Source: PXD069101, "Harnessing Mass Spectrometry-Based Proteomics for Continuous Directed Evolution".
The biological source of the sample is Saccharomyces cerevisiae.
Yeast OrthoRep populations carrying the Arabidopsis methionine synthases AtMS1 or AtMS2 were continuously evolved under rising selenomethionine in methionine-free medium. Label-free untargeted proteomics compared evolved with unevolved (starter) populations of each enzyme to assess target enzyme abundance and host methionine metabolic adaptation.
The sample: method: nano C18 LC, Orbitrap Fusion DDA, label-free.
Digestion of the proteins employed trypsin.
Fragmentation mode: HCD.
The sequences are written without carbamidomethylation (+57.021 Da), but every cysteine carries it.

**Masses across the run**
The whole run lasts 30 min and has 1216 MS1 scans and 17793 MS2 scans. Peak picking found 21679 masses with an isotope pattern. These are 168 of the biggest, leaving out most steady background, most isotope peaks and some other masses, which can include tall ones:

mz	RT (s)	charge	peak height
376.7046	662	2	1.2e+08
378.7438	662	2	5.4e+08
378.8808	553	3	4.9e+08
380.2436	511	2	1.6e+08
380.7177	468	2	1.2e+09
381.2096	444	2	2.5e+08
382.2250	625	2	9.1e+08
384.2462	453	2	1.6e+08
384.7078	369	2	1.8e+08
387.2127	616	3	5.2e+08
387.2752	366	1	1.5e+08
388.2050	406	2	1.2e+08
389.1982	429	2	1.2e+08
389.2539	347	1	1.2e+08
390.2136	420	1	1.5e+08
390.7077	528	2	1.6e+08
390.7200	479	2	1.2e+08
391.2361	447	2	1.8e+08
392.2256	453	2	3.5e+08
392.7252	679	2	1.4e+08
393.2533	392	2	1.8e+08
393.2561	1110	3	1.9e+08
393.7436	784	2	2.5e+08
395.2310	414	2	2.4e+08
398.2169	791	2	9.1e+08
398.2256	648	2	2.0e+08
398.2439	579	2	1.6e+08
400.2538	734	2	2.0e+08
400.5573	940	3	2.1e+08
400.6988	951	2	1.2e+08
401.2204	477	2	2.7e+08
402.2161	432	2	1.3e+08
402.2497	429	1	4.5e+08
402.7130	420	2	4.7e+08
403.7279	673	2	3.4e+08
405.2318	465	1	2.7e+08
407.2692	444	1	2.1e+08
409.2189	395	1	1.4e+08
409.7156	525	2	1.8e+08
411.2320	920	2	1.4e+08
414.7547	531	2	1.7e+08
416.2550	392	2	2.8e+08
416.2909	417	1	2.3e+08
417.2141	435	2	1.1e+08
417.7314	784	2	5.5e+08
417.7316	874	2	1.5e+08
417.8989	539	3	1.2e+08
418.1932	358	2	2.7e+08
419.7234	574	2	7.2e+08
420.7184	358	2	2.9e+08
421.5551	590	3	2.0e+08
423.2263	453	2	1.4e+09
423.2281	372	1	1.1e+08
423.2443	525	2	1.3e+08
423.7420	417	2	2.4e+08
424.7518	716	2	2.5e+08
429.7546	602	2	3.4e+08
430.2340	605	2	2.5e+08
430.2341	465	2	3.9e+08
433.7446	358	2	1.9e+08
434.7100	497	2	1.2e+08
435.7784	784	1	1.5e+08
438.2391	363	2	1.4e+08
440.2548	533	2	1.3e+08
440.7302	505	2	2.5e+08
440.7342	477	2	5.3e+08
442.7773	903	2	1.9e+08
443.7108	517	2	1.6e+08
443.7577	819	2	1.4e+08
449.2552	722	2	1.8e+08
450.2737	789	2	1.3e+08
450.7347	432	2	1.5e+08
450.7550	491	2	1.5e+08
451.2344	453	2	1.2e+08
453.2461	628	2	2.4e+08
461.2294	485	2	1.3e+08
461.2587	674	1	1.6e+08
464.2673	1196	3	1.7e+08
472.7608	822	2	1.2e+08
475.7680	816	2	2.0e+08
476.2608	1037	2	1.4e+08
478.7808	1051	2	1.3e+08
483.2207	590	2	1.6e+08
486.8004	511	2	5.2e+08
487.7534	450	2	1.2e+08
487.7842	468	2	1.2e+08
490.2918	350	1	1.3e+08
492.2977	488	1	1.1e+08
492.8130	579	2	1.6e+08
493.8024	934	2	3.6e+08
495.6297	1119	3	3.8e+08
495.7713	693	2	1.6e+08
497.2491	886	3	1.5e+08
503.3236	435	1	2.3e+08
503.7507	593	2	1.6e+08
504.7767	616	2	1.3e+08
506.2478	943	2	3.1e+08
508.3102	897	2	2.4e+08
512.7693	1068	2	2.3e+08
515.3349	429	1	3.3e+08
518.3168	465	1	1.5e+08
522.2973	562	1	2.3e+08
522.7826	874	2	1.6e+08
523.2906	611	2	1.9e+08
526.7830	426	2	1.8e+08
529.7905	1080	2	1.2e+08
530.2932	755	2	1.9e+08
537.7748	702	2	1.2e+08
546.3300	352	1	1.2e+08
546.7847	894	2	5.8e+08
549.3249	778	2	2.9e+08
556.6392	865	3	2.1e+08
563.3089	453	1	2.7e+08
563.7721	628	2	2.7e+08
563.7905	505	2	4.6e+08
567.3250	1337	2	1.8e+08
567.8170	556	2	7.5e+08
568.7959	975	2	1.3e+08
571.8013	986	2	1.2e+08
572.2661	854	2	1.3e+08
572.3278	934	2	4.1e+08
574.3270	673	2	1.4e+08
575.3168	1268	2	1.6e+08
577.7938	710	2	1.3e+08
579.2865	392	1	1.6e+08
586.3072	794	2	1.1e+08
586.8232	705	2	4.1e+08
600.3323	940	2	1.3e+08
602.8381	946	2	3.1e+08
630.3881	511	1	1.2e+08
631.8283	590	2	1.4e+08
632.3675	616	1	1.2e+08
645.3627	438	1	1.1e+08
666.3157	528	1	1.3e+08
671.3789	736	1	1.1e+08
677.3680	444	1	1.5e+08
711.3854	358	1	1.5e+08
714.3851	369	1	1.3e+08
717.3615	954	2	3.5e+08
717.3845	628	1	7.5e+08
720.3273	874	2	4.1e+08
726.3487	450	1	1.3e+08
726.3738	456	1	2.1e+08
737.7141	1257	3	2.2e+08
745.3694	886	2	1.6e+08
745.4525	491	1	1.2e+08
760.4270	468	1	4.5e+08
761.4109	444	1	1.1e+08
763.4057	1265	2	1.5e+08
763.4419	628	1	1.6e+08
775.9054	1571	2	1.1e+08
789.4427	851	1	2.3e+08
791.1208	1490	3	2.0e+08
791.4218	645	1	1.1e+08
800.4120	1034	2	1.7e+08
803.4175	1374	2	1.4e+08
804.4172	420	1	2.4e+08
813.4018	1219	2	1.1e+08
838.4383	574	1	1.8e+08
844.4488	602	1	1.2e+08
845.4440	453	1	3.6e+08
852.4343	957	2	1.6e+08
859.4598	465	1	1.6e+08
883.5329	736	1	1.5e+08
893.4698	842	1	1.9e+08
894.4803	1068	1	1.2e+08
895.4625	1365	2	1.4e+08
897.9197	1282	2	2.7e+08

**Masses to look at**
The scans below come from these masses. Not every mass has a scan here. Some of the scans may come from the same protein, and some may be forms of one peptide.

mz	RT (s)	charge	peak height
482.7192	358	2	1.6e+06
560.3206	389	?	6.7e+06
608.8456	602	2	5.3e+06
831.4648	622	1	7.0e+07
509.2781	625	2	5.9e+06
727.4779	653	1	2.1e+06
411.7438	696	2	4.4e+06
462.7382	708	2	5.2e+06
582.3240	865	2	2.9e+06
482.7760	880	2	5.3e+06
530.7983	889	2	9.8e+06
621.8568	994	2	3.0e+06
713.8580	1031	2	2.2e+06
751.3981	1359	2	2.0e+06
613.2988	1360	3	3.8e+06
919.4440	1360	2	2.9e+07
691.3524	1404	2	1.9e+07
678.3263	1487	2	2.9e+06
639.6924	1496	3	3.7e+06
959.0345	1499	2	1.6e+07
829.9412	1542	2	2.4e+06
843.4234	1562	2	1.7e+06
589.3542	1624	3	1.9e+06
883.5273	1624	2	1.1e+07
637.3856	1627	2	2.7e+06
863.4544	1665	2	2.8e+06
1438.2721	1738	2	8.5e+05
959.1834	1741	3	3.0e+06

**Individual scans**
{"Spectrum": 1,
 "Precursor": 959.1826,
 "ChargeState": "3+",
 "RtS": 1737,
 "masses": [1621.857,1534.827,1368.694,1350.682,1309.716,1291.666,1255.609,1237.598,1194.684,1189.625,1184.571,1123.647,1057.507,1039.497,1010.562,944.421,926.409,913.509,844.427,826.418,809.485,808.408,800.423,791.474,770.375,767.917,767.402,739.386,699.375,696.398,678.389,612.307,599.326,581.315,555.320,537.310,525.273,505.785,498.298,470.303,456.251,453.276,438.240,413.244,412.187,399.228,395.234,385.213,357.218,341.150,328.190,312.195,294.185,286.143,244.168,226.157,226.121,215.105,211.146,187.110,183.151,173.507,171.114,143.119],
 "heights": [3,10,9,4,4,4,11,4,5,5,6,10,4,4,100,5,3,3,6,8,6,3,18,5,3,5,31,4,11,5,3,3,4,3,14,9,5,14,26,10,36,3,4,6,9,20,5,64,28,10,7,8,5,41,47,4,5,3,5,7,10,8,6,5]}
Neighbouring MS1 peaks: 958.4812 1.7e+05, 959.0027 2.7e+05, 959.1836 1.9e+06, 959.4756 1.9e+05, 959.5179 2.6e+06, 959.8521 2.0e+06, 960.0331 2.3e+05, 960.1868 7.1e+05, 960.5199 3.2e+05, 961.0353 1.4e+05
Suggested sequence: AVDVIPTITWGTSPQDALPITGSVPDPK
Assignment confidence: high, 99%
Protein: 3-isopropylmalate dehydratase (LEU1, P07264)
Interpreted peaks: 143.119 -> a2 | 171.114 -> b2 | 183.151 -> int. IP-CO | 187.110 -> int. SV | 211.146 -> int. IP | 215.105 -> int. VD | 226.121 -> int. PQ | 226.157 -> y2-H2O | 244.168 -> y2 | 286.143 -> b3 | 294.185 -> int. IPT-H2O | 312.195 -> int. IPT | 328.190 -> int. DVI | 341.150 -> int. PQD | 357.218 -> a4 | 385.213 -> b4 | 412.187 -> int. PQDA | 413.244 -> int. PTIT | 438.240 -> y4-H2O | 456.251 -> y4 | 470.303 -> a5 | 498.298 -> b5 | 505.785 -> y10++ | 525.273 -> int. PQDAL | 537.310 -> y5-H2O | 555.320 -> y5 | 599.326 -> int. PTITW | 678.389 -> b7-H2O | 696.398 -> b7 | 699.375 -> y7 | 767.917 -> y15++ | 791.474 -> b8-H2O | 800.423 -> y8 | 809.485 -> b8 | 913.509 -> y9 | 1010.562 -> y10 | 1123.647 -> y11 | 1189.625 -> y23++ | 1194.684 -> y12 | 1309.716 -> y13 | 1534.827 -> y15 | 1621.857 -> y16

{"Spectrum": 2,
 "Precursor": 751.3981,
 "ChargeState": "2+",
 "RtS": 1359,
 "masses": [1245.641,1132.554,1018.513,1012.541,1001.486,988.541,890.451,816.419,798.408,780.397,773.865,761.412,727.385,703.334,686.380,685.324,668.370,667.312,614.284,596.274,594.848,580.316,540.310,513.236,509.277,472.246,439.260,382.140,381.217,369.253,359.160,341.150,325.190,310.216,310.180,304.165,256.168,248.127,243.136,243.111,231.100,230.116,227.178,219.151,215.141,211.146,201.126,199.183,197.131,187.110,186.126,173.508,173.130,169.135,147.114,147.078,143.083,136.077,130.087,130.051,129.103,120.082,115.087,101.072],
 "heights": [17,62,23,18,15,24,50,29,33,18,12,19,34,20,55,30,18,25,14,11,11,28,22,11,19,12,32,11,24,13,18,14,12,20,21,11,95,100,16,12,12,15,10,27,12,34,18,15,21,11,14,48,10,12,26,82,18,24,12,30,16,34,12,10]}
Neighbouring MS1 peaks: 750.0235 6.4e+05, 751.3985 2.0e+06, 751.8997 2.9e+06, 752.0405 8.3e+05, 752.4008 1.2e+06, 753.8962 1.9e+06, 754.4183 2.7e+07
Suggested sequence: IGDEVNIEVDLTGK
Assignment confidence: low, 60%
Protein: Riboflavin synthase (RIB5, P38145), if the peptide is right
Interpreted peaks: 129.103 -> y1-H2O | 130.087 -> y1-NH3 | 147.114 -> y1 | 186.126 -> y2-H2O | 187.110 -> y2-NH3 | 761.412 -> y7 | 988.541 -> y9

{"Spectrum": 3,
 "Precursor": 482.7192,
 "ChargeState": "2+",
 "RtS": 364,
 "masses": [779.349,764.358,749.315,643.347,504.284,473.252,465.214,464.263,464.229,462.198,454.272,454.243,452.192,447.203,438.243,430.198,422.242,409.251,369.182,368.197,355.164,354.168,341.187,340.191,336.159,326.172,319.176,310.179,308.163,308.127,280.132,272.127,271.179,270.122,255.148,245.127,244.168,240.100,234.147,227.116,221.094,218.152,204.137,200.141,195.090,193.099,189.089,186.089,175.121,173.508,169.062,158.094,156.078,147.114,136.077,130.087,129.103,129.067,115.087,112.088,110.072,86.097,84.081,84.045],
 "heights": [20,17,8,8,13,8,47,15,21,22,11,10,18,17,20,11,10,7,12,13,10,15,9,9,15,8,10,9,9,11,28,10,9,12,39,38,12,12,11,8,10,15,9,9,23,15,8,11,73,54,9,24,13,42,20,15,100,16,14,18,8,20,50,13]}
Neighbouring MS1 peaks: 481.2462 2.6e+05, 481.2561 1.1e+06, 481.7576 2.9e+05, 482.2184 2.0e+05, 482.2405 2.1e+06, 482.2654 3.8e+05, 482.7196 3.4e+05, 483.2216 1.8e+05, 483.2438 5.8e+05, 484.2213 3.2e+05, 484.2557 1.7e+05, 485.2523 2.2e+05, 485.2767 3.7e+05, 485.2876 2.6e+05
Suggested sequence: GQSEETADK
Assignment confidence: fairly high, 85%
Protein: Histidine--tRNA ligase, mitochondrial (HTS1, P07263)
Interpreted peaks: 84.045 -> immonium E-H2O | 84.081 -> immonium K-NH3 | 129.103 -> y1-H2O | 130.087 -> y1-NH3 | 147.114 -> y1 | 158.094 -> a2 | 169.062 -> b2-NH3 | 186.089 -> b2 | 245.127 -> a3 | 779.349 -> y7

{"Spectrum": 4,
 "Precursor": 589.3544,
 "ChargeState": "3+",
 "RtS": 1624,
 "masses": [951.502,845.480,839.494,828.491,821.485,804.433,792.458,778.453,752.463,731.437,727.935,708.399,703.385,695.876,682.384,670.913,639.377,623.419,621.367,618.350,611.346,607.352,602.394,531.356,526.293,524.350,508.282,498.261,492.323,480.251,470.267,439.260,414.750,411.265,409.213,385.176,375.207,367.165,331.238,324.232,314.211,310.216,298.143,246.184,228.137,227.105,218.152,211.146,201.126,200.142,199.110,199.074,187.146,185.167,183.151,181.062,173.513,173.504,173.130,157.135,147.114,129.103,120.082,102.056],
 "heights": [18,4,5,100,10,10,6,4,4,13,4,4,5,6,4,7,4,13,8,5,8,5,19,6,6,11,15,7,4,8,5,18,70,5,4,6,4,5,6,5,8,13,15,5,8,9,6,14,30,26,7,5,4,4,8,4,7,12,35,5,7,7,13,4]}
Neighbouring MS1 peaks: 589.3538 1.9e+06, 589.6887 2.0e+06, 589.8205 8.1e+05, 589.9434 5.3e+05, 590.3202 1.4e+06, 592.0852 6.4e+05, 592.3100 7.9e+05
Suggested sequence: TVLPLVESVPEASILAK
Assignment confidence: high, 99%
Protein: Sulfite reductase [NADPH] flavoprotein component (MET10, P39692)
Interpreted peaks: 102.056 -> immonium E | 129.103 -> y1-H2O | 147.114 -> y1 | 173.130 -> a2 | 183.151 -> int. LP-CO | 199.110 -> int. PE-CO | 200.142 -> y2-H2O | 201.126 -> b2 | 211.146 -> int. LP | 218.152 -> y2 | 227.105 -> int. PE | 298.143 -> int. PEA | 310.216 -> int. VLP | 314.211 -> b3 | 324.232 -> int. LPL | 331.238 -> y3 | 385.176 -> int. PEAS | 411.265 -> b4 | 414.750 -> y8++ | 439.260 -> int. PLVE | 498.261 -> int. PEASI | 524.350 -> b5 | 526.293 -> int. PLVES | 531.356 -> y5 | 602.394 -> y6 | 611.346 -> int. PEASIL | 623.419 -> b6 | 731.437 -> y7 | 752.463 -> b7 | 821.485 -> b8-H2O | 828.491 -> y8 | 839.494 -> b8

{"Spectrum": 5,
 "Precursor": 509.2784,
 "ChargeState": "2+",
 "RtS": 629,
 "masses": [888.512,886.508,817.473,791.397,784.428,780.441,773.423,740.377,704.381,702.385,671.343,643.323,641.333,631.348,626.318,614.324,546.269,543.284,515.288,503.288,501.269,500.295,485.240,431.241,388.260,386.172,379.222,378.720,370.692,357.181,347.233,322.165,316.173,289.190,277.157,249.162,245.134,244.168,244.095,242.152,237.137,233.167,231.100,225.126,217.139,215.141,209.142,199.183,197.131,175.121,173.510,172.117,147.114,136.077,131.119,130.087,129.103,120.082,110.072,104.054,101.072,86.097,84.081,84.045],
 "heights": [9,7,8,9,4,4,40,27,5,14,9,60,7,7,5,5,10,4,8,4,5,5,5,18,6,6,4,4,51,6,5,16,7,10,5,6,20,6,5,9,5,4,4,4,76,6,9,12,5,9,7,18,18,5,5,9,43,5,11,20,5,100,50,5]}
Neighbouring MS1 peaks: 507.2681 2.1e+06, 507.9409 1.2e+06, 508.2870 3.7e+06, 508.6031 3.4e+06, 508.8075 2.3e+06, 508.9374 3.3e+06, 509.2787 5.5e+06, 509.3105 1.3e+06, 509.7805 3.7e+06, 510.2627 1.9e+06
Suggested sequence: MLAAQDVAAK
Assignment confidence: high, 99%
Protein: Small ribosomal subunit protein uS11A (RPS14A, P06367) (or a close relative)
Interpreted peaks: 84.045 -> immonium Q-NH3 | 84.081 -> immonium K-NH3 | 86.097 -> immonium L/I | 101.072 -> immonium Q | 104.054 -> immonium M | 129.103 -> y1-H2O | 130.087 -> y1-NH3 | 147.114 -> y1 | 217.139 -> a2 | 242.152 -> int. VAA | 245.134 -> b2 | 289.190 -> y3 | 316.173 -> b3 | 357.181 -> int. DVAA | 386.172 -> int. AAQD | 388.260 -> y4 | 503.288 -> y5 | 614.324 -> y6-NH3 | 631.348 -> y6 | 702.385 -> y7 | 773.423 -> y8 | 886.508 -> y9

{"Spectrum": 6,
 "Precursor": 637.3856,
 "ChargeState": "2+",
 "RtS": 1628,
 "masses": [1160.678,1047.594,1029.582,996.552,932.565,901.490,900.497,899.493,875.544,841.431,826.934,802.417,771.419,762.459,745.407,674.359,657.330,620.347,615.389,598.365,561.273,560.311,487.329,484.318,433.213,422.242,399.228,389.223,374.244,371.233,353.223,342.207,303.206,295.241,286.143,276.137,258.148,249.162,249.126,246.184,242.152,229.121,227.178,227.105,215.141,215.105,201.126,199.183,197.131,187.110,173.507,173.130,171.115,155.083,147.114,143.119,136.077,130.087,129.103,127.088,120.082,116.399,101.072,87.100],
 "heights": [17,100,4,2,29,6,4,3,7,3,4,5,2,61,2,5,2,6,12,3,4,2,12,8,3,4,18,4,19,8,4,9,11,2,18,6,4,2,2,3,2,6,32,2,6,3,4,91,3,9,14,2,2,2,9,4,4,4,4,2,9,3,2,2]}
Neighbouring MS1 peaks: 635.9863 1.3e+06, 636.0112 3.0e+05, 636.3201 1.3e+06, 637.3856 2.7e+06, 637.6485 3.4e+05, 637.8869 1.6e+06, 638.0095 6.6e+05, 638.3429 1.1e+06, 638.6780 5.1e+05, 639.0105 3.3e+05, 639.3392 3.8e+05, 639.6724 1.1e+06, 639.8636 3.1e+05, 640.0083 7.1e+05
Suggested sequence: ILDGIFQIAGVK
Assignment confidence: high, 99%
Protein: Histidine--tRNA ligase, mitochondrial (HTS1, P07263)
Interpreted peaks: 101.072 -> immonium Q | 120.082 -> immonium F | 129.103 -> y1-H2O | 130.087 -> y1-NH3 | 143.119 -> int. GI-CO | 147.114 -> y1 | 171.115 -> int. GI | 199.183 -> a2 | 201.126 -> int. LD-CO | 227.178 -> b2 | 229.121 -> int. LD | 242.152 -> int. QI | 246.184 -> y2 | 276.137 -> int. FQ | 286.143 -> int. LDG | 303.206 -> y3 | 342.207 -> b3 | 371.233 -> a4 | 374.244 -> y4 | 389.223 -> int. IFQ | 399.228 -> b4 | 433.213 -> int. DGIF | 487.329 -> y5 | 598.365 -> y6-NH3 | 615.389 -> y6 | 762.459 -> y7 | 875.544 -> y8 | 932.565 -> y9 | 1029.582 -> y10-H2O | 1047.594 -> y10 | 1160.678 -> y11

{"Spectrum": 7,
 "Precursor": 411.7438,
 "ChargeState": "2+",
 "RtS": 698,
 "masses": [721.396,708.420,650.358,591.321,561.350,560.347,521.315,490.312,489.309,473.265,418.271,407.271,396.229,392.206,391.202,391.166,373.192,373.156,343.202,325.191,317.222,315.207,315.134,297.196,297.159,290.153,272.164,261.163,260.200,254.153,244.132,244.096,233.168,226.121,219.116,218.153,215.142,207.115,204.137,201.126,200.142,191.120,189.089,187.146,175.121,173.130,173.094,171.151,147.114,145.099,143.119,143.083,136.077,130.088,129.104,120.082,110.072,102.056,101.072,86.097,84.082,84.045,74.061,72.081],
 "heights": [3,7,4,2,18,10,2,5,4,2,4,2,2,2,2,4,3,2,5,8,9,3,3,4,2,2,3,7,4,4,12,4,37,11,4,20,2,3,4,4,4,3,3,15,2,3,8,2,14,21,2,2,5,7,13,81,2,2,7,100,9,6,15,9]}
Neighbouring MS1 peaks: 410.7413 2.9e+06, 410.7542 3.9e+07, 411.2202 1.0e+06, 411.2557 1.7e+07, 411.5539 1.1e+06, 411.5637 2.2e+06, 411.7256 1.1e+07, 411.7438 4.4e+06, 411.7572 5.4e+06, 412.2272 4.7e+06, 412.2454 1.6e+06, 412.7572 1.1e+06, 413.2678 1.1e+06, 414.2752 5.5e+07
Suggested sequence: TLQYLGK
Assignment confidence: high, 99%
Protein: Ribose-phosphate pyrophosphokinase 5 (PRS5, Q12265)
Interpreted peaks: 74.061 -> a1 | 84.045 -> immonium Q-NH3 | 84.082 -> immonium K-NH3 | 86.097 -> immonium L/I | 101.072 -> immonium Q | 129.104 -> y1-H2O | 130.088 -> y1-NH3 | 136.077 -> immonium Y | 147.114 -> y1 | 187.146 -> a2 | 204.137 -> y2 | 215.142 -> b2 | 315.207 -> a3 | 317.222 -> y3 | 325.191 -> b3-H2O | 343.202 -> b3 | 591.321 -> y5-NH3
Likely co-fragmented peptide: TAENFLK (2+), giving 173.094 -> b2 | 260.200 -> y2 | 407.271 -> y3 | 521.315 -> y4 | 650.358 -> y5 | 721.396 -> y6

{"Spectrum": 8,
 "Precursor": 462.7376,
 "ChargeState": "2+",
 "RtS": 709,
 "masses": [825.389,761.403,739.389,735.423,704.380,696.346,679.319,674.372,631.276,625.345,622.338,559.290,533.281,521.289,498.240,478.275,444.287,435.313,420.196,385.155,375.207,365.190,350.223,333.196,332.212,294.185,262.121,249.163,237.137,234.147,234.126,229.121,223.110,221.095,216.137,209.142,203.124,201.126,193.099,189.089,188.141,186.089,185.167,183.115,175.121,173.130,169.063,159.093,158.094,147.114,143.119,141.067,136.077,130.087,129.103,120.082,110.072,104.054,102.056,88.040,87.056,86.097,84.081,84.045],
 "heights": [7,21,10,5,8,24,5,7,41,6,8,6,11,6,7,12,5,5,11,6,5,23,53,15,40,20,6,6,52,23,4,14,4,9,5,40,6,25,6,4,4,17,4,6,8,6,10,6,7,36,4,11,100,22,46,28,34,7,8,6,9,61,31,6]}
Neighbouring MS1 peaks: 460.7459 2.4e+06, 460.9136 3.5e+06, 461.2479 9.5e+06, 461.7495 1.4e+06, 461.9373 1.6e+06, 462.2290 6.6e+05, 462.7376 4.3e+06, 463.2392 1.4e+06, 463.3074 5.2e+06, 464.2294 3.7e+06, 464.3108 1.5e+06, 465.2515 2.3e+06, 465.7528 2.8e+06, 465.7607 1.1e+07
Suggested sequence: ANNFIMSK
Assignment confidence: high, 99%
Protein: Protein CAJ1 (CAJ1, P39101)
Interpreted peaks: 84.081 -> immonium K-NH3 | 86.097 -> immonium L/I | 87.056 -> immonium N | 104.054 -> immonium M | 120.082 -> immonium F | 129.103 -> y1-H2O | 130.087 -> y1-NH3 | 147.114 -> y1 | 158.094 -> a2 | 169.063 -> b2-NH3 | 186.089 -> b2 | 216.137 -> y2-H2O | 234.147 -> y2 | 365.190 -> y3 | 375.207 -> int. NFI | 478.275 -> y4 | 625.345 -> y5 | 739.389 -> y6

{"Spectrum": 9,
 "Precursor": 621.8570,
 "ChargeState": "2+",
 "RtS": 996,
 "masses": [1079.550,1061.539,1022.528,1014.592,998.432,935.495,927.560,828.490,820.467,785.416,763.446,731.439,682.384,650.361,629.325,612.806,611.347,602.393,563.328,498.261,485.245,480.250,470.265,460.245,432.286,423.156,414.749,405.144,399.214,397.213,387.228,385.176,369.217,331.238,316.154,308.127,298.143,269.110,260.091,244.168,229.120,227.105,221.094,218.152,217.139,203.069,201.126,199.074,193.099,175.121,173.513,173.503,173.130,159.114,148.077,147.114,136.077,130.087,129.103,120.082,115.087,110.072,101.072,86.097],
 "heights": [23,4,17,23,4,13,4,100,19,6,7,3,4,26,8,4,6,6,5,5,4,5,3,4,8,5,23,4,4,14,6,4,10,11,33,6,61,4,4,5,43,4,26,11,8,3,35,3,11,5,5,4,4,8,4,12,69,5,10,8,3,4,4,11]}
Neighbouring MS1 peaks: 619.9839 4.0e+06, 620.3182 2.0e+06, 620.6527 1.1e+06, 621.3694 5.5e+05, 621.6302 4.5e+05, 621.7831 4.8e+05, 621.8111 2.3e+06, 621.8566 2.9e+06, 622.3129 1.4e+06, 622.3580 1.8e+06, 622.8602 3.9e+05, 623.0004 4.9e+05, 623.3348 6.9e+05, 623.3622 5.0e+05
Relative to scan 4, the neutral mass is about 523.34 Da lighter. The peaks in common include scan 4's y1, y2, y3, y6, y7, y8 and y8++. Moved by the same mass: that scan's b7 to 229.120 (b2 here), b8 to 316.154 (b3 here).
Suggested sequence: VESVPEASILAK
Assignment confidence: high, 99%
Protein: Sulfite reductase [NADPH] flavoprotein component (MET10, P39692)
Interpreted peaks: 86.097 -> immonium L/I | 129.103 -> y1-H2O | 130.087 -> y1-NH3 | 147.114 -> y1 | 201.126 -> a2 | 218.152 -> y2 | 227.105 -> int. PE | 229.120 -> b2 | 298.143 -> b3-H2O | 316.154 -> b3 | 331.238 -> y3 | 385.176 -> int. PEAS | 397.213 -> b4-H2O | 414.749 -> y8++ | 498.261 -> int. PEASI | 602.393 -> y6 | 611.347 -> int. PEASIL | 731.439 -> y7 | 828.490 -> y8 | 927.560 -> y9 | 1014.592 -> y10

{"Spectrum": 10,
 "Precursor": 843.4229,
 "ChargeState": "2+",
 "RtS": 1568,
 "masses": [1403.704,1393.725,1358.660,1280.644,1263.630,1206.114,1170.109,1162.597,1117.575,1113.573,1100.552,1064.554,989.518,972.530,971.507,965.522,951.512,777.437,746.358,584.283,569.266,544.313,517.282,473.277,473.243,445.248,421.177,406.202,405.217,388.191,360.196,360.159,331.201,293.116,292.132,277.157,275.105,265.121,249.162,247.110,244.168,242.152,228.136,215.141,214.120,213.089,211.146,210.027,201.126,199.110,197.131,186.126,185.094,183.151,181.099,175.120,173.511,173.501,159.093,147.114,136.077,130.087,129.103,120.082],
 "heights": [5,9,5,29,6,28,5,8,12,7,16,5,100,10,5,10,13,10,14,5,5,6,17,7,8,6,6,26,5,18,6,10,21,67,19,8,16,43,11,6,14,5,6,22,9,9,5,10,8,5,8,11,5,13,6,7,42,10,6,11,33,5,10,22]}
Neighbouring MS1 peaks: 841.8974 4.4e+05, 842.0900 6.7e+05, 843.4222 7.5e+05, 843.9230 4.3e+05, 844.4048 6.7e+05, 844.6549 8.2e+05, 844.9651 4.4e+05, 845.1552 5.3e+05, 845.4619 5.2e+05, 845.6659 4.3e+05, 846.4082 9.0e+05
Suggested sequence: EYIYQPDFIWSPK
Assignment confidence: high, 99%
Protein: Sulfite reductase [NADPH] flavoprotein component (MET10, P39692)
Interpreted peaks: 120.082 -> immonium F | 129.103 -> y1-H2O | 130.087 -> y1-NH3 | 136.077 -> immonium Y | 147.114 -> y1 | 159.093 -> immonium W | 185.094 -> int. SP | 213.089 -> int. PD | 244.168 -> y2 | 249.162 -> int. YI-CO | 265.121 -> a2 | 275.105 -> b2-H2O | 277.157 -> int. YI | 292.132 -> int. YQ | 293.116 -> b2 | 331.201 -> y3 | 360.159 -> int. PDF | 388.191 -> b3-H2O | 405.217 -> int. IYQ | 406.202 -> b3 | 473.243 -> int. PDFI | 517.282 -> y4 | 569.266 -> b4 | 746.358 -> int. PDFIWS | 777.437 -> y6 | 971.507 -> y8-H2O | 989.518 -> y8 | 1100.552 -> y9-NH3 | 1117.575 -> y9 | 1280.644 -> y10 | 1393.725 -> y11

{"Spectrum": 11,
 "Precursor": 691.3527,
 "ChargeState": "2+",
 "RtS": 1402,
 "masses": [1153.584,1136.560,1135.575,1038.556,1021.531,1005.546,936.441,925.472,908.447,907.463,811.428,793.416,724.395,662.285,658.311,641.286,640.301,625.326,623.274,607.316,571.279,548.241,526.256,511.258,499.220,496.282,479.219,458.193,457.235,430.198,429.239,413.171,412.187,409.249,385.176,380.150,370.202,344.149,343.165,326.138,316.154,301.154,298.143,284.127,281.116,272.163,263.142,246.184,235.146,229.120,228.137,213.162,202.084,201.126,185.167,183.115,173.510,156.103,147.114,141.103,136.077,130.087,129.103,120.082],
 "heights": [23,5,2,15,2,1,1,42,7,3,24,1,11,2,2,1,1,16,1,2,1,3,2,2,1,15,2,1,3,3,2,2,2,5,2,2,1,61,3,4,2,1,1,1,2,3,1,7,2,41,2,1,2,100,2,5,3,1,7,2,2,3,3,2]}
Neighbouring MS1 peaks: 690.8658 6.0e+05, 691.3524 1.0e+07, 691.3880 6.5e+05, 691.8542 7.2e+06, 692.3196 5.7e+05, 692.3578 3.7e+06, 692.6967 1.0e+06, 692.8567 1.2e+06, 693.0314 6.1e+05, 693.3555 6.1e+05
Suggested sequence: DLDLNSVESYVK
Assignment confidence: high, 99%
Protein: Sulfite reductase [NADPH] flavoprotein component (MET10, P39692)
Interpreted peaks: 129.103 -> y1-H2O | 130.087 -> y1-NH3 | 136.077 -> immonium Y | 147.114 -> y1 | 201.126 -> a2 | 202.084 -> int. NS | 228.137 -> int. LN | 229.120 -> b2 | 235.146 -> int. YV-CO | 246.184 -> y2 | 263.142 -> int. YV | 301.154 -> int. NSV | 316.154 -> a3 | 326.138 -> b3-H2O | 343.165 -> int. DLN | 344.149 -> b3 | 380.150 -> int. ESY | 409.249 -> y3 | 429.239 -> a4 | 430.198 -> int. DLNS | 457.235 -> b4 | 479.219 -> int. VESY | 496.282 -> y4 | 571.279 -> b5 | 607.316 -> y5-H2O | 625.326 -> y5 | 640.301 -> b6-H2O | 641.286 -> b6-NH3 | 658.311 -> b6 | 724.395 -> y6 | 793.416 -> y7-H2O | 811.428 -> y7 | 907.463 -> y8-H2O | 908.447 -> y8-NH3 | 925.472 -> y8 | 1021.531 -> y9-NH3 | 1038.556 -> y9 | 1135.575 -> y10-H2O | 1136.560 -> y10-NH3 | 1153.584 -> y10

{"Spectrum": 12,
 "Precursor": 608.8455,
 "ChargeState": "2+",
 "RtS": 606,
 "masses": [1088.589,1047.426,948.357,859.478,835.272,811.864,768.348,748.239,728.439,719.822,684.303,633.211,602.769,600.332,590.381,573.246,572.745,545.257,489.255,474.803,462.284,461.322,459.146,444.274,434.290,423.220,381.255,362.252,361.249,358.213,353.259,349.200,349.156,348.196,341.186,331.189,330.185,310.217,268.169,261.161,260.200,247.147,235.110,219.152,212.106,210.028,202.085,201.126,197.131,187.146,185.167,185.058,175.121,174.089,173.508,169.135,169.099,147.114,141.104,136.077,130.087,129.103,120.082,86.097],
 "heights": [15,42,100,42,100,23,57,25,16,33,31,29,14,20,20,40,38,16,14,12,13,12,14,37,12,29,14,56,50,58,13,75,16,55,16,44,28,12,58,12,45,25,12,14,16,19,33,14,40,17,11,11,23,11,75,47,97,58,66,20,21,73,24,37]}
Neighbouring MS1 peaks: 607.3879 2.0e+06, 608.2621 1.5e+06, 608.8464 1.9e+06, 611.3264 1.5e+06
Suggested sequence: KGQSTLLMPNK
Assignment confidence: fairly high, 90%
Protein: Eukaryotic peptide chain release factor GTP-binding subunit (SUP35, P05453)
Interpreted peaks: 86.097 -> immonium L/I | 129.103 -> y1-H2O | 130.087 -> y1-NH3 | 147.114 -> y1 | 169.099 -> b2-NH3 | 261.161 -> y2 | 341.186 -> y3-NH3 | 358.213 -> y3 | 489.255 -> y4 | 600.332 -> prec-NH3++ | 728.439 -> b7 | 859.478 -> b8 | 1088.589 -> y10

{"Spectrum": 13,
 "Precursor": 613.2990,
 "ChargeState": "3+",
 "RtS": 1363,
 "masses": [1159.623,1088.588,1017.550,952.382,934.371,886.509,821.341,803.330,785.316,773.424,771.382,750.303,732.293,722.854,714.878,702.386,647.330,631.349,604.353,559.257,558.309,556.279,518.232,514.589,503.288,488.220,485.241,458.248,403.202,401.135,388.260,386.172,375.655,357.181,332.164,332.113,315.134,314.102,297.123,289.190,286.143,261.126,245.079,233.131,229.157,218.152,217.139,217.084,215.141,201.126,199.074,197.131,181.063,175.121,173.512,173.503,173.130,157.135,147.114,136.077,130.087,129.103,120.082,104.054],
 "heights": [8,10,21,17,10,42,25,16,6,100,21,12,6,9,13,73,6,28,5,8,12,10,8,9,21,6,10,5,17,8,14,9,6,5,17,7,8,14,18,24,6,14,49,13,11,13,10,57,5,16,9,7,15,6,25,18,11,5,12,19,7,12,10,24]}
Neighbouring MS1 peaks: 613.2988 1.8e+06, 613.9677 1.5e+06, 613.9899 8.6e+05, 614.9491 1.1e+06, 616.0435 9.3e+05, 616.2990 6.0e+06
Relative to scan 5, this peptide measures about 820.33 Da heavier. The peaks in common include that scan's y1, y3, y4, y5, y6, y7, y8 and y9.
Suggested sequence: DESSPYAAMLAAQDVAAK
Assignment confidence: high, 99%
Protein: Small ribosomal subunit protein uS11A (RPS14A, P06367) (or a close relative)
Interpreted peaks: 104.054 -> immonium M | 129.103 -> y1-H2O | 130.087 -> y1-NH3 | 136.077 -> immonium Y | 147.114 -> y1 | 201.126 -> y2-NH3 | 217.084 -> a2 | 218.152 -> y2 | 233.131 -> int. PY-CO | 245.079 -> b2 | 261.126 -> int. PY | 286.143 -> int. DVA | 289.190 -> y3 | 314.102 -> b3-H2O | 315.134 -> int. AQD | 332.113 -> b3 | 332.164 -> int. PYA | 357.181 -> int. DVAA | 386.172 -> int. AAQD | 388.260 -> y4 | 401.135 -> b4-H2O | 403.202 -> int. PYAA | 503.288 -> y5 | 631.349 -> y6 | 647.330 -> int. PYAAML | 702.386 -> y7 | 732.293 -> b7-H2O | 750.303 -> b7 | 773.424 -> y8 | 803.330 -> b8-H2O | 821.341 -> b8 | 886.509 -> y9 | 934.371 -> b9-H2O | 952.382 -> b9 | 1017.550 -> y10 | 1088.588 -> y11 | 1159.623 -> y12

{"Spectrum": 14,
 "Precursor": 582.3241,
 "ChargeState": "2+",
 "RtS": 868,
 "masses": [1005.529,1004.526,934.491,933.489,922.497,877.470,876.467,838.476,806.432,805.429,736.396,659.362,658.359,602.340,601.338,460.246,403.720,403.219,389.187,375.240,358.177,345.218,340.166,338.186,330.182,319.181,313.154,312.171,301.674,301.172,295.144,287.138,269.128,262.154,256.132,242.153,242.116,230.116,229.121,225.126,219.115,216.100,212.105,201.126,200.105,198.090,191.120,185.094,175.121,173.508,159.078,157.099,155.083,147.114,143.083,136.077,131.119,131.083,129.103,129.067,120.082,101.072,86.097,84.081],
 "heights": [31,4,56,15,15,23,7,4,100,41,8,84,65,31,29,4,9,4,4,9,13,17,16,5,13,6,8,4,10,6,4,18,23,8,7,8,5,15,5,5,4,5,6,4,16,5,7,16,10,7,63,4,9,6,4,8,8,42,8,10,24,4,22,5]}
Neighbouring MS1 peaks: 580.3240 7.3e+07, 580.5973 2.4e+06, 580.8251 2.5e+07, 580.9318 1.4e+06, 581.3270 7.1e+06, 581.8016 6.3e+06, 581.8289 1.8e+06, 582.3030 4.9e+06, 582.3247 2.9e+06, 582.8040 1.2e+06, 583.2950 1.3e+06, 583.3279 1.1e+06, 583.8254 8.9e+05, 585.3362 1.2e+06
Suggested sequence: LQSVYIDPTK
Assignment confidence: fairly high, 90%
Protein: Protein PET10 (PET10, P36139)
Interpreted peaks: 84.081 -> immonium K-NH3 | 86.097 -> immonium L/I | 101.072 -> immonium Q | 129.103 -> y1-H2O | 136.077 -> immonium Y | 147.114 -> y1 | 225.126 -> b2-NH3 | 242.153 -> b2 | 345.218 -> y3 | 460.246 -> y4 | 736.396 -> y6 | 922.497 -> y8

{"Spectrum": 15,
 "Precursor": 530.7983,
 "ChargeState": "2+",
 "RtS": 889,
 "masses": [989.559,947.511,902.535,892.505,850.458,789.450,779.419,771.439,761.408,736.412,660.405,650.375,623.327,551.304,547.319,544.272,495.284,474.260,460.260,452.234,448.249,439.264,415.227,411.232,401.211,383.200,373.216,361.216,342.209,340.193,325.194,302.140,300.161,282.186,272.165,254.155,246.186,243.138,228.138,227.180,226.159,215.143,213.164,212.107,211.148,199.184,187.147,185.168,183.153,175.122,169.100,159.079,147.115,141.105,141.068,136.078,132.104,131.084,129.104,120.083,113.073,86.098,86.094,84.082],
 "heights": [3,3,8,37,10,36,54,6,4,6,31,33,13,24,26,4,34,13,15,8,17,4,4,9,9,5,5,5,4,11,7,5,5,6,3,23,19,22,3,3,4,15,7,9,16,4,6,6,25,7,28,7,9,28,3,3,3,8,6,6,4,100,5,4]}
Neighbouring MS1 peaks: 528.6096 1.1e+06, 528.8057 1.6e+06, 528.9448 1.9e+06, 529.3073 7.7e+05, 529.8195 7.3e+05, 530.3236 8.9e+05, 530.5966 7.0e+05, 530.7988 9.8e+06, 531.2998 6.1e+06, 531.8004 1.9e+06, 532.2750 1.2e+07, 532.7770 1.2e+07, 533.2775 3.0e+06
Suggested sequence: APLEVVNYR
Assignment confidence: high, 99%
Protein: Tyrosine--tRNA ligase, cytoplasmic (TYS1, P36421)
Interpreted peaks: 86.098 -> immonium L/I | 136.078 -> immonium Y | 141.105 -> a2 | 169.100 -> b2 | 175.122 -> y1 | 183.153 -> int. PL-CO | 211.148 -> int. PL | 215.143 -> int. LE-CO | 243.138 -> int. LE | 282.186 -> b3 | 340.193 -> int. PLE | 342.209 -> int. LEV | 411.232 -> b4 | 439.264 -> int. PLEV | 452.234 -> y3 | 495.284 -> y8++ | 551.304 -> y4 | 650.375 -> y5 | 761.408 -> y6-H2O | 779.419 -> y6 | 892.505 -> y7 | 989.559 -> y8

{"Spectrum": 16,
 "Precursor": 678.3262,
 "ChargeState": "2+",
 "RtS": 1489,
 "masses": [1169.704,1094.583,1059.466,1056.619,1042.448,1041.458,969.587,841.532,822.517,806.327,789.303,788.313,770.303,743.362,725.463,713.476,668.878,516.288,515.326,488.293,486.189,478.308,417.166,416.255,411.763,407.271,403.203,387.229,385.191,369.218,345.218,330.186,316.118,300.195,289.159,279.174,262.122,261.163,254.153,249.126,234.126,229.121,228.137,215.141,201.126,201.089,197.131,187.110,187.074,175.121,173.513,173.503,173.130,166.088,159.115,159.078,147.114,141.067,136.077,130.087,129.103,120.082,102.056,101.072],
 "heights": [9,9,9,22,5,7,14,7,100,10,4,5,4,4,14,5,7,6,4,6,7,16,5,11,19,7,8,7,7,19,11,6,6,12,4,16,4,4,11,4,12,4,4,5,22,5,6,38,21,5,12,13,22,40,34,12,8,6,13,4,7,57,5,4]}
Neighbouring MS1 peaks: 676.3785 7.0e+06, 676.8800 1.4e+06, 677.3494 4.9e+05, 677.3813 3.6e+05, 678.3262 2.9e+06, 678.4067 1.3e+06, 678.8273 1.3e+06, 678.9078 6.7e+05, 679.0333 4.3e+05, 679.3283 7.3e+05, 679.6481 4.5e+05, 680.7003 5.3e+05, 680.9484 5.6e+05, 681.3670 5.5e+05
Suggested sequence: GEETSTNSIASIF
Assignment confidence: high, 99%
Protein: Isocitrate dehydrogenase [NADP], mitochondrial (IDP1, P21954) (or a close relative)
Interpreted peaks: 102.056 -> immonium E | 120.082 -> immonium F | 159.078 -> a2 | 166.088 -> y1 | 187.074 -> b2 | 261.163 -> y2-H2O | 279.174 -> y2 | 316.118 -> b3 | 417.166 -> b4 | 486.189 -> b5-H2O | 788.313 -> b8-H2O | 789.303 -> b8-NH3 | 806.327 -> b8 | 1059.466 -> b11-H2O

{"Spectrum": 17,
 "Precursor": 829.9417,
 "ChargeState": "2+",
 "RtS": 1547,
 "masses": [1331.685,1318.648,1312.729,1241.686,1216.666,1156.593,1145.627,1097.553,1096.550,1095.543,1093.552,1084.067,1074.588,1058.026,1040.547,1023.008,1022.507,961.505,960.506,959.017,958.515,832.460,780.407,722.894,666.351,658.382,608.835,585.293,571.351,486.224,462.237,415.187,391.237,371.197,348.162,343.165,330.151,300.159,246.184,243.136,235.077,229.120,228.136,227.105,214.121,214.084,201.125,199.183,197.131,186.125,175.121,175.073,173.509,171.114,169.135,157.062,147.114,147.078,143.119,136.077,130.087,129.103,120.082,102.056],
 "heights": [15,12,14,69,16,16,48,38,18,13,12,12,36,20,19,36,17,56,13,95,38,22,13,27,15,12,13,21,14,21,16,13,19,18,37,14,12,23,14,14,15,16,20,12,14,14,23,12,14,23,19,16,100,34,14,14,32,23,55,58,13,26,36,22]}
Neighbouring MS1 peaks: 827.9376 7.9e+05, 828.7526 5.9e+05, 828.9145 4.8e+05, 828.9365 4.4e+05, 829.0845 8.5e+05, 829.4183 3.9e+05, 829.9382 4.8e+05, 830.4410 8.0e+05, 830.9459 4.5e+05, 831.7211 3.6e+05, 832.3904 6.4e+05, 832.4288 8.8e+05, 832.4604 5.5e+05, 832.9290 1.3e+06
Suggested sequence: VDLDAAIEELKEASR
Assignment confidence: high, 99%
Protein: Sulfite reductase [NADPH] flavoprotein component (MET10, P39692)
Interpreted peaks: 102.056 -> immonium E | 175.121 -> y1 | 300.159 -> int. LDA | 371.197 -> int. LDAA | 415.187 -> int. DLDA | 462.237 -> y4 | 585.293 -> b6 | 608.835 -> y11++ | 666.351 -> y12++ | 722.894 -> y13++ | 780.407 -> y14++ | 832.460 -> y7 | 961.505 -> y8 | 1074.588 -> y9 | 1145.627 -> y10 | 1216.666 -> y11 | 1331.685 -> y12

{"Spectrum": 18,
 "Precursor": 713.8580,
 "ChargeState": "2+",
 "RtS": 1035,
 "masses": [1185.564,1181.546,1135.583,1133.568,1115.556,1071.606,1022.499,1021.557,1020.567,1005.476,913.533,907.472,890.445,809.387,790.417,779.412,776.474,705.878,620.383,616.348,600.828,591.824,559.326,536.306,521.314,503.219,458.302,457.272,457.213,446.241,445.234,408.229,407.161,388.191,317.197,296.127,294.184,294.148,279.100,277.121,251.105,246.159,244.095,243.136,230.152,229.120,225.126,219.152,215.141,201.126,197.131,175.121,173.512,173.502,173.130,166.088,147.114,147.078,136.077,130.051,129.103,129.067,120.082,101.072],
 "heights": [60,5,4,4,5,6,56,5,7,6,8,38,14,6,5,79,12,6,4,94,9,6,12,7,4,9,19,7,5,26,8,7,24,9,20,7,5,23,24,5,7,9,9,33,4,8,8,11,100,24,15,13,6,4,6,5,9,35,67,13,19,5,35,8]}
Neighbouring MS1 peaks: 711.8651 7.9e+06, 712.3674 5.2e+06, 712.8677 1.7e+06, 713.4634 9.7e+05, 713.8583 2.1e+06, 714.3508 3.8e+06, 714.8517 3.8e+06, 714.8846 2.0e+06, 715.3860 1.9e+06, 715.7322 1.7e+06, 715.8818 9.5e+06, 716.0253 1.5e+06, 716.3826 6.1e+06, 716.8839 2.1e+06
Suggested sequence: TKFDNLANAGTFQ
Assignment confidence: medium, 75%
Protein: Sulfite reductase [NADPH] flavoprotein component (MET10, P39692), if the peptide is right
Interpreted peaks: 101.072 -> immonium Q | 120.082 -> immonium F | 129.067 -> y1-H2O | 130.051 -> y1-NH3 | 147.078 -> y1 | 230.152 -> b2 | 277.121 -> y2-NH3 | 294.148 -> y2 | 790.417 -> b7 | 1115.556 -> b11-H2O | 1133.568 -> b11

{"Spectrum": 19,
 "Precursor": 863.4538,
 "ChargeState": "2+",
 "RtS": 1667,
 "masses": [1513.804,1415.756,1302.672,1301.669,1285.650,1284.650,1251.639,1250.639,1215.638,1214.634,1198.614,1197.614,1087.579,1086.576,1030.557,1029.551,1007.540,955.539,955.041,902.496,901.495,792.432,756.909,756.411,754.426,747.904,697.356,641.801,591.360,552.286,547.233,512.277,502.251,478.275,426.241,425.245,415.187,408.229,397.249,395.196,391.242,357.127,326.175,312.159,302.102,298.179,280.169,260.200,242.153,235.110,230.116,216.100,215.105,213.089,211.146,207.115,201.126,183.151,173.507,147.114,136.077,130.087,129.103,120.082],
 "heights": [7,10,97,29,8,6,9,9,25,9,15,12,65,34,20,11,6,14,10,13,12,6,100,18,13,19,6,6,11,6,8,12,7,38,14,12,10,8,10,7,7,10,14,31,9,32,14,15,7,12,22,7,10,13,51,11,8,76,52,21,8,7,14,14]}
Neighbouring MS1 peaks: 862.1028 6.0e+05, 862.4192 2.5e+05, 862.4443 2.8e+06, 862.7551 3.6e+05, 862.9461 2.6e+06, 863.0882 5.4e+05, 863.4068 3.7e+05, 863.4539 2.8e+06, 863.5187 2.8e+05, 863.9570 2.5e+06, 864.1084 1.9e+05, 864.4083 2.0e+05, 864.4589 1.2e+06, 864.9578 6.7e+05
Suggested sequence: VDPLSQGGAFYISMIK
Assignment confidence: high, 99%
Protein: Riboflavin synthase (RIB5, P38145)
Interpreted peaks: 120.082 -> immonium F | 129.103 -> y1-H2O | 130.087 -> y1-NH3 | 136.077 -> immonium Y | 147.114 -> y1 | 215.105 -> b2 | 260.200 -> y2 | 280.169 -> int. PLS-H2O | 298.179 -> int. PLS | 312.159 -> b3 | 326.175 -> int. DPL | 391.242 -> y3 | 397.249 -> a4 | 425.245 -> b4 | 426.241 -> int. PLSQ | 478.275 -> y4 | 512.277 -> b5 | 591.360 -> y5 | 697.356 -> b7 | 754.426 -> y6 | 756.411 -> y14++ | 901.495 -> y7 | 902.496 -> y7 iso1 | 1029.551 -> y9 | 1086.576 -> y10 | 1197.614 -> y11-NH3 | 1198.614 -> y11-NH3 iso1 | 1214.634 -> y11 | 1284.650 -> y12-NH3 | 1285.650 -> y12-NH3 iso1 | 1301.669 -> y12

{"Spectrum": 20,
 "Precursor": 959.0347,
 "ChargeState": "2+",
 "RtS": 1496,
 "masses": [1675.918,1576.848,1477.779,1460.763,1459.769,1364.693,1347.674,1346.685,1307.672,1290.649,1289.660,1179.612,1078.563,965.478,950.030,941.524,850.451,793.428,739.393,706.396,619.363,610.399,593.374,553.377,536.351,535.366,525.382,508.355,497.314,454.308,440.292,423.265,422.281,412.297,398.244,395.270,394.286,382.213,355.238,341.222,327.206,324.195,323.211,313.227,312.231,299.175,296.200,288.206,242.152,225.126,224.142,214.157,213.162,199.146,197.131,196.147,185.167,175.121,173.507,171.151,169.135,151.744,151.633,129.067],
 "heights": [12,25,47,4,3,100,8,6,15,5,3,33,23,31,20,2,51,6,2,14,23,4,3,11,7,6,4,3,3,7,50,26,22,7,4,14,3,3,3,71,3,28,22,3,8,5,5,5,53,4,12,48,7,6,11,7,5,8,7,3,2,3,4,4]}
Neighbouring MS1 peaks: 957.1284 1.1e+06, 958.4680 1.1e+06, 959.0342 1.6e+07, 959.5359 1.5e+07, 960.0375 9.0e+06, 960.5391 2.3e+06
Suggested sequence: QIVVIGQTLDGSSPSFLR
Assignment confidence: high, 99%
Protein: Sulfite reductase [NADPH] flavoprotein component (MET10, P39692)
Interpreted peaks: 171.151 -> int. VV-CO | 175.121 -> y1 | 185.167 -> int. IV-CO | 199.146 -> int. VV | 213.162 -> int. IV | 214.157 -> a2 | 224.142 -> b2-H2O | 225.126 -> b2-NH3 | 242.152 -> b2 | 288.206 -> y2 | 299.175 -> int. IGQ | 312.231 -> int. IVV | 313.227 -> a3 | 323.211 -> b3-H2O | 324.195 -> b3-NH3 | 341.222 -> b3 | 398.244 -> int. VIGQ | 412.297 -> a4 | 422.281 -> b4-H2O | 423.265 -> b4-NH3 | 440.292 -> b4 | 525.382 -> a5 | 535.366 -> b5-H2O | 536.351 -> b5-NH3 | 553.377 -> b5 | 593.374 -> b6-NH3 | 610.399 -> b6 | 619.363 -> y5 | 706.396 -> y6 | 739.393 -> y14++ | 793.428 -> y7 | 850.451 -> y8 | 950.030 -> prec-H2O++ | 965.478 -> y9 | 1078.563 -> y10 | 1179.612 -> y11 | 1289.660 -> y12-H2O | 1290.649 -> y12-NH3 | 1307.672 -> y12 | 1346.685 -> y13-H2O | 1347.674 -> y13-NH3 | 1364.693 -> y13 | 1459.769 -> y14-H2O | 1460.763 -> y14-NH3 | 1477.779 -> y14 | 1576.848 -> y15 | 1675.918 -> y16

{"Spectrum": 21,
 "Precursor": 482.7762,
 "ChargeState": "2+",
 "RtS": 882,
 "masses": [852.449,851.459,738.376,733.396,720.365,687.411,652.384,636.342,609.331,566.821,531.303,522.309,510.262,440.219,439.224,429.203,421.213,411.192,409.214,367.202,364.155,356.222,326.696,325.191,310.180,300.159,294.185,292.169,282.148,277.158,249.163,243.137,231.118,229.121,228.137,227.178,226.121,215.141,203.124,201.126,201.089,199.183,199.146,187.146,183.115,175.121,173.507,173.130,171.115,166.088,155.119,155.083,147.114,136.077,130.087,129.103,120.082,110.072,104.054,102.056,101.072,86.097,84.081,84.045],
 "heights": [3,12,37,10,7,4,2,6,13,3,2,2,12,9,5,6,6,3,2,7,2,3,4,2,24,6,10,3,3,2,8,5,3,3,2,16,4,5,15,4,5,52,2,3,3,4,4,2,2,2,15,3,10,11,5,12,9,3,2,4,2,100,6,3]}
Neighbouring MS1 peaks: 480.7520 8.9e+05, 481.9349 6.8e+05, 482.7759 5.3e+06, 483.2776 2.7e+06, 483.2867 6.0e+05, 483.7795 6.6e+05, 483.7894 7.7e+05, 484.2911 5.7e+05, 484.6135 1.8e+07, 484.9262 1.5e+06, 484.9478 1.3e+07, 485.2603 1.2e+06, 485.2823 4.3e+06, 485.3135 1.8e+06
Suggested sequence: LLEVAEYK
Assignment confidence: high, 99%
Protein: Importin subunit alpha (SRP1, Q02821)
Interpreted peaks: 84.045 -> immonium E-H2O | 84.081 -> immonium K-NH3 | 86.097 -> immonium L/I | 102.056 -> immonium E | 129.103 -> y1-H2O | 130.087 -> y1-NH3 | 136.077 -> immonium Y | 147.114 -> y1 | 171.115 -> int. VA | 199.183 -> a2 | 201.089 -> int. AE | 201.126 -> int. EV-CO | 215.141 -> int. LE-CO | 227.178 -> b2 | 229.121 -> int. EV | 243.137 -> int. LE | 282.148 -> int. EVA-H2O | 292.169 -> y2-H2O | 300.159 -> int. EVA | 310.180 -> y2 | 356.222 -> b3 | 364.155 -> int. AEY | 421.213 -> y3-H2O | 429.203 -> int. EVAE | 439.224 -> y3 | 510.262 -> y4 | 609.331 -> y5 | 720.365 -> y6-H2O | 738.376 -> y6 | 851.459 -> y7

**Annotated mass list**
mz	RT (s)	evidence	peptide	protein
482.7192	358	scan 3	GQSEETADK	HTS1
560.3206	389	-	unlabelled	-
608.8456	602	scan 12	KGQSTLLMPNK	SUP35
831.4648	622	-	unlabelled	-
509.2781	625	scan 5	MLAAQDVAAK	RPS14A (or a close relative)
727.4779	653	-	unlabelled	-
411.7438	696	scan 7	TLQYLGK	PRS5
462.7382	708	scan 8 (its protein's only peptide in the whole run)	ANNFIMSK	CAJ1 (rests on one peptide)
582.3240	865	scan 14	LQSVYIDPTK	PET10
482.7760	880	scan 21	LLEVAEYK	SRP1
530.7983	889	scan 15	APLEVVNYR	TYS1
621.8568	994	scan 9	VESVPEASILAK	MET10
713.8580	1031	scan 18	TKFDNLANAGTFQ (uncertain)	MET10, if the peptide is right
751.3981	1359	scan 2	IGDEVNIEVDLTGK (uncertain)	RIB5, if the peptide is right
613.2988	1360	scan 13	DESSPYAAMLAAQDVAAK	RPS14A (or a close relative)
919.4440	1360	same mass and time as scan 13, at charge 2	DESSPYAAMLAAQDVAAK	RPS14A (or a close relative)
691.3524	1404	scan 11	DLDLNSVESYVK	MET10
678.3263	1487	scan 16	GEETSTNSIASIF	IDP1 (or a close relative)
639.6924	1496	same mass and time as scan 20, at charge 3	QIVVIGQTLDGSSPSFLR	MET10
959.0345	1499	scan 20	QIVVIGQTLDGSSPSFLR	MET10
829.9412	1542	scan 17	VDLDAAIEELKEASR	MET10
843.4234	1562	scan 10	EYIYQPDFIWSPK	MET10
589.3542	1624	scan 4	TVLPLVESVPEASILAK	MET10
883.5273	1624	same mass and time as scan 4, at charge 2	TVLPLVESVPEASILAK	MET10
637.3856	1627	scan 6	ILDGIFQIAGVK	HTS1
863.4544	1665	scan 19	VDPLSQGGAFYISMIK	RIB5
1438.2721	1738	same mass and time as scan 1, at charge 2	AVDVIPTITWGTSPQDALPITGSVPDPK	LEU1
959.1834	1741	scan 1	AVDVIPTITWGTSPQDALPITGSVPDPK	LEU1

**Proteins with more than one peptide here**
- Scans 3 and 6: 2 peptides of Histidine--tRNA ligase, mitochondrial (HTS1, P07263). These scans cover residues 215-226 and 257-265 of its 546 residues.
- Scans 4, 9, 10, 11, 17 and 20: 6 peptides of Sulfite reductase [NADPH] flavoprotein component (MET10, P39692). These scans cover residues 196-212, 301-318, 337-349, 473-484 and 1015-1029 of its 1035 residues. Scan 18 may belong here too.
- Scans 5 and 13: 2 peptides of Small ribosomal subunit protein uS11A (RPS14A, P06367). These scans cover residues 53-70 of its 137 residues. Each could also come from a close relative.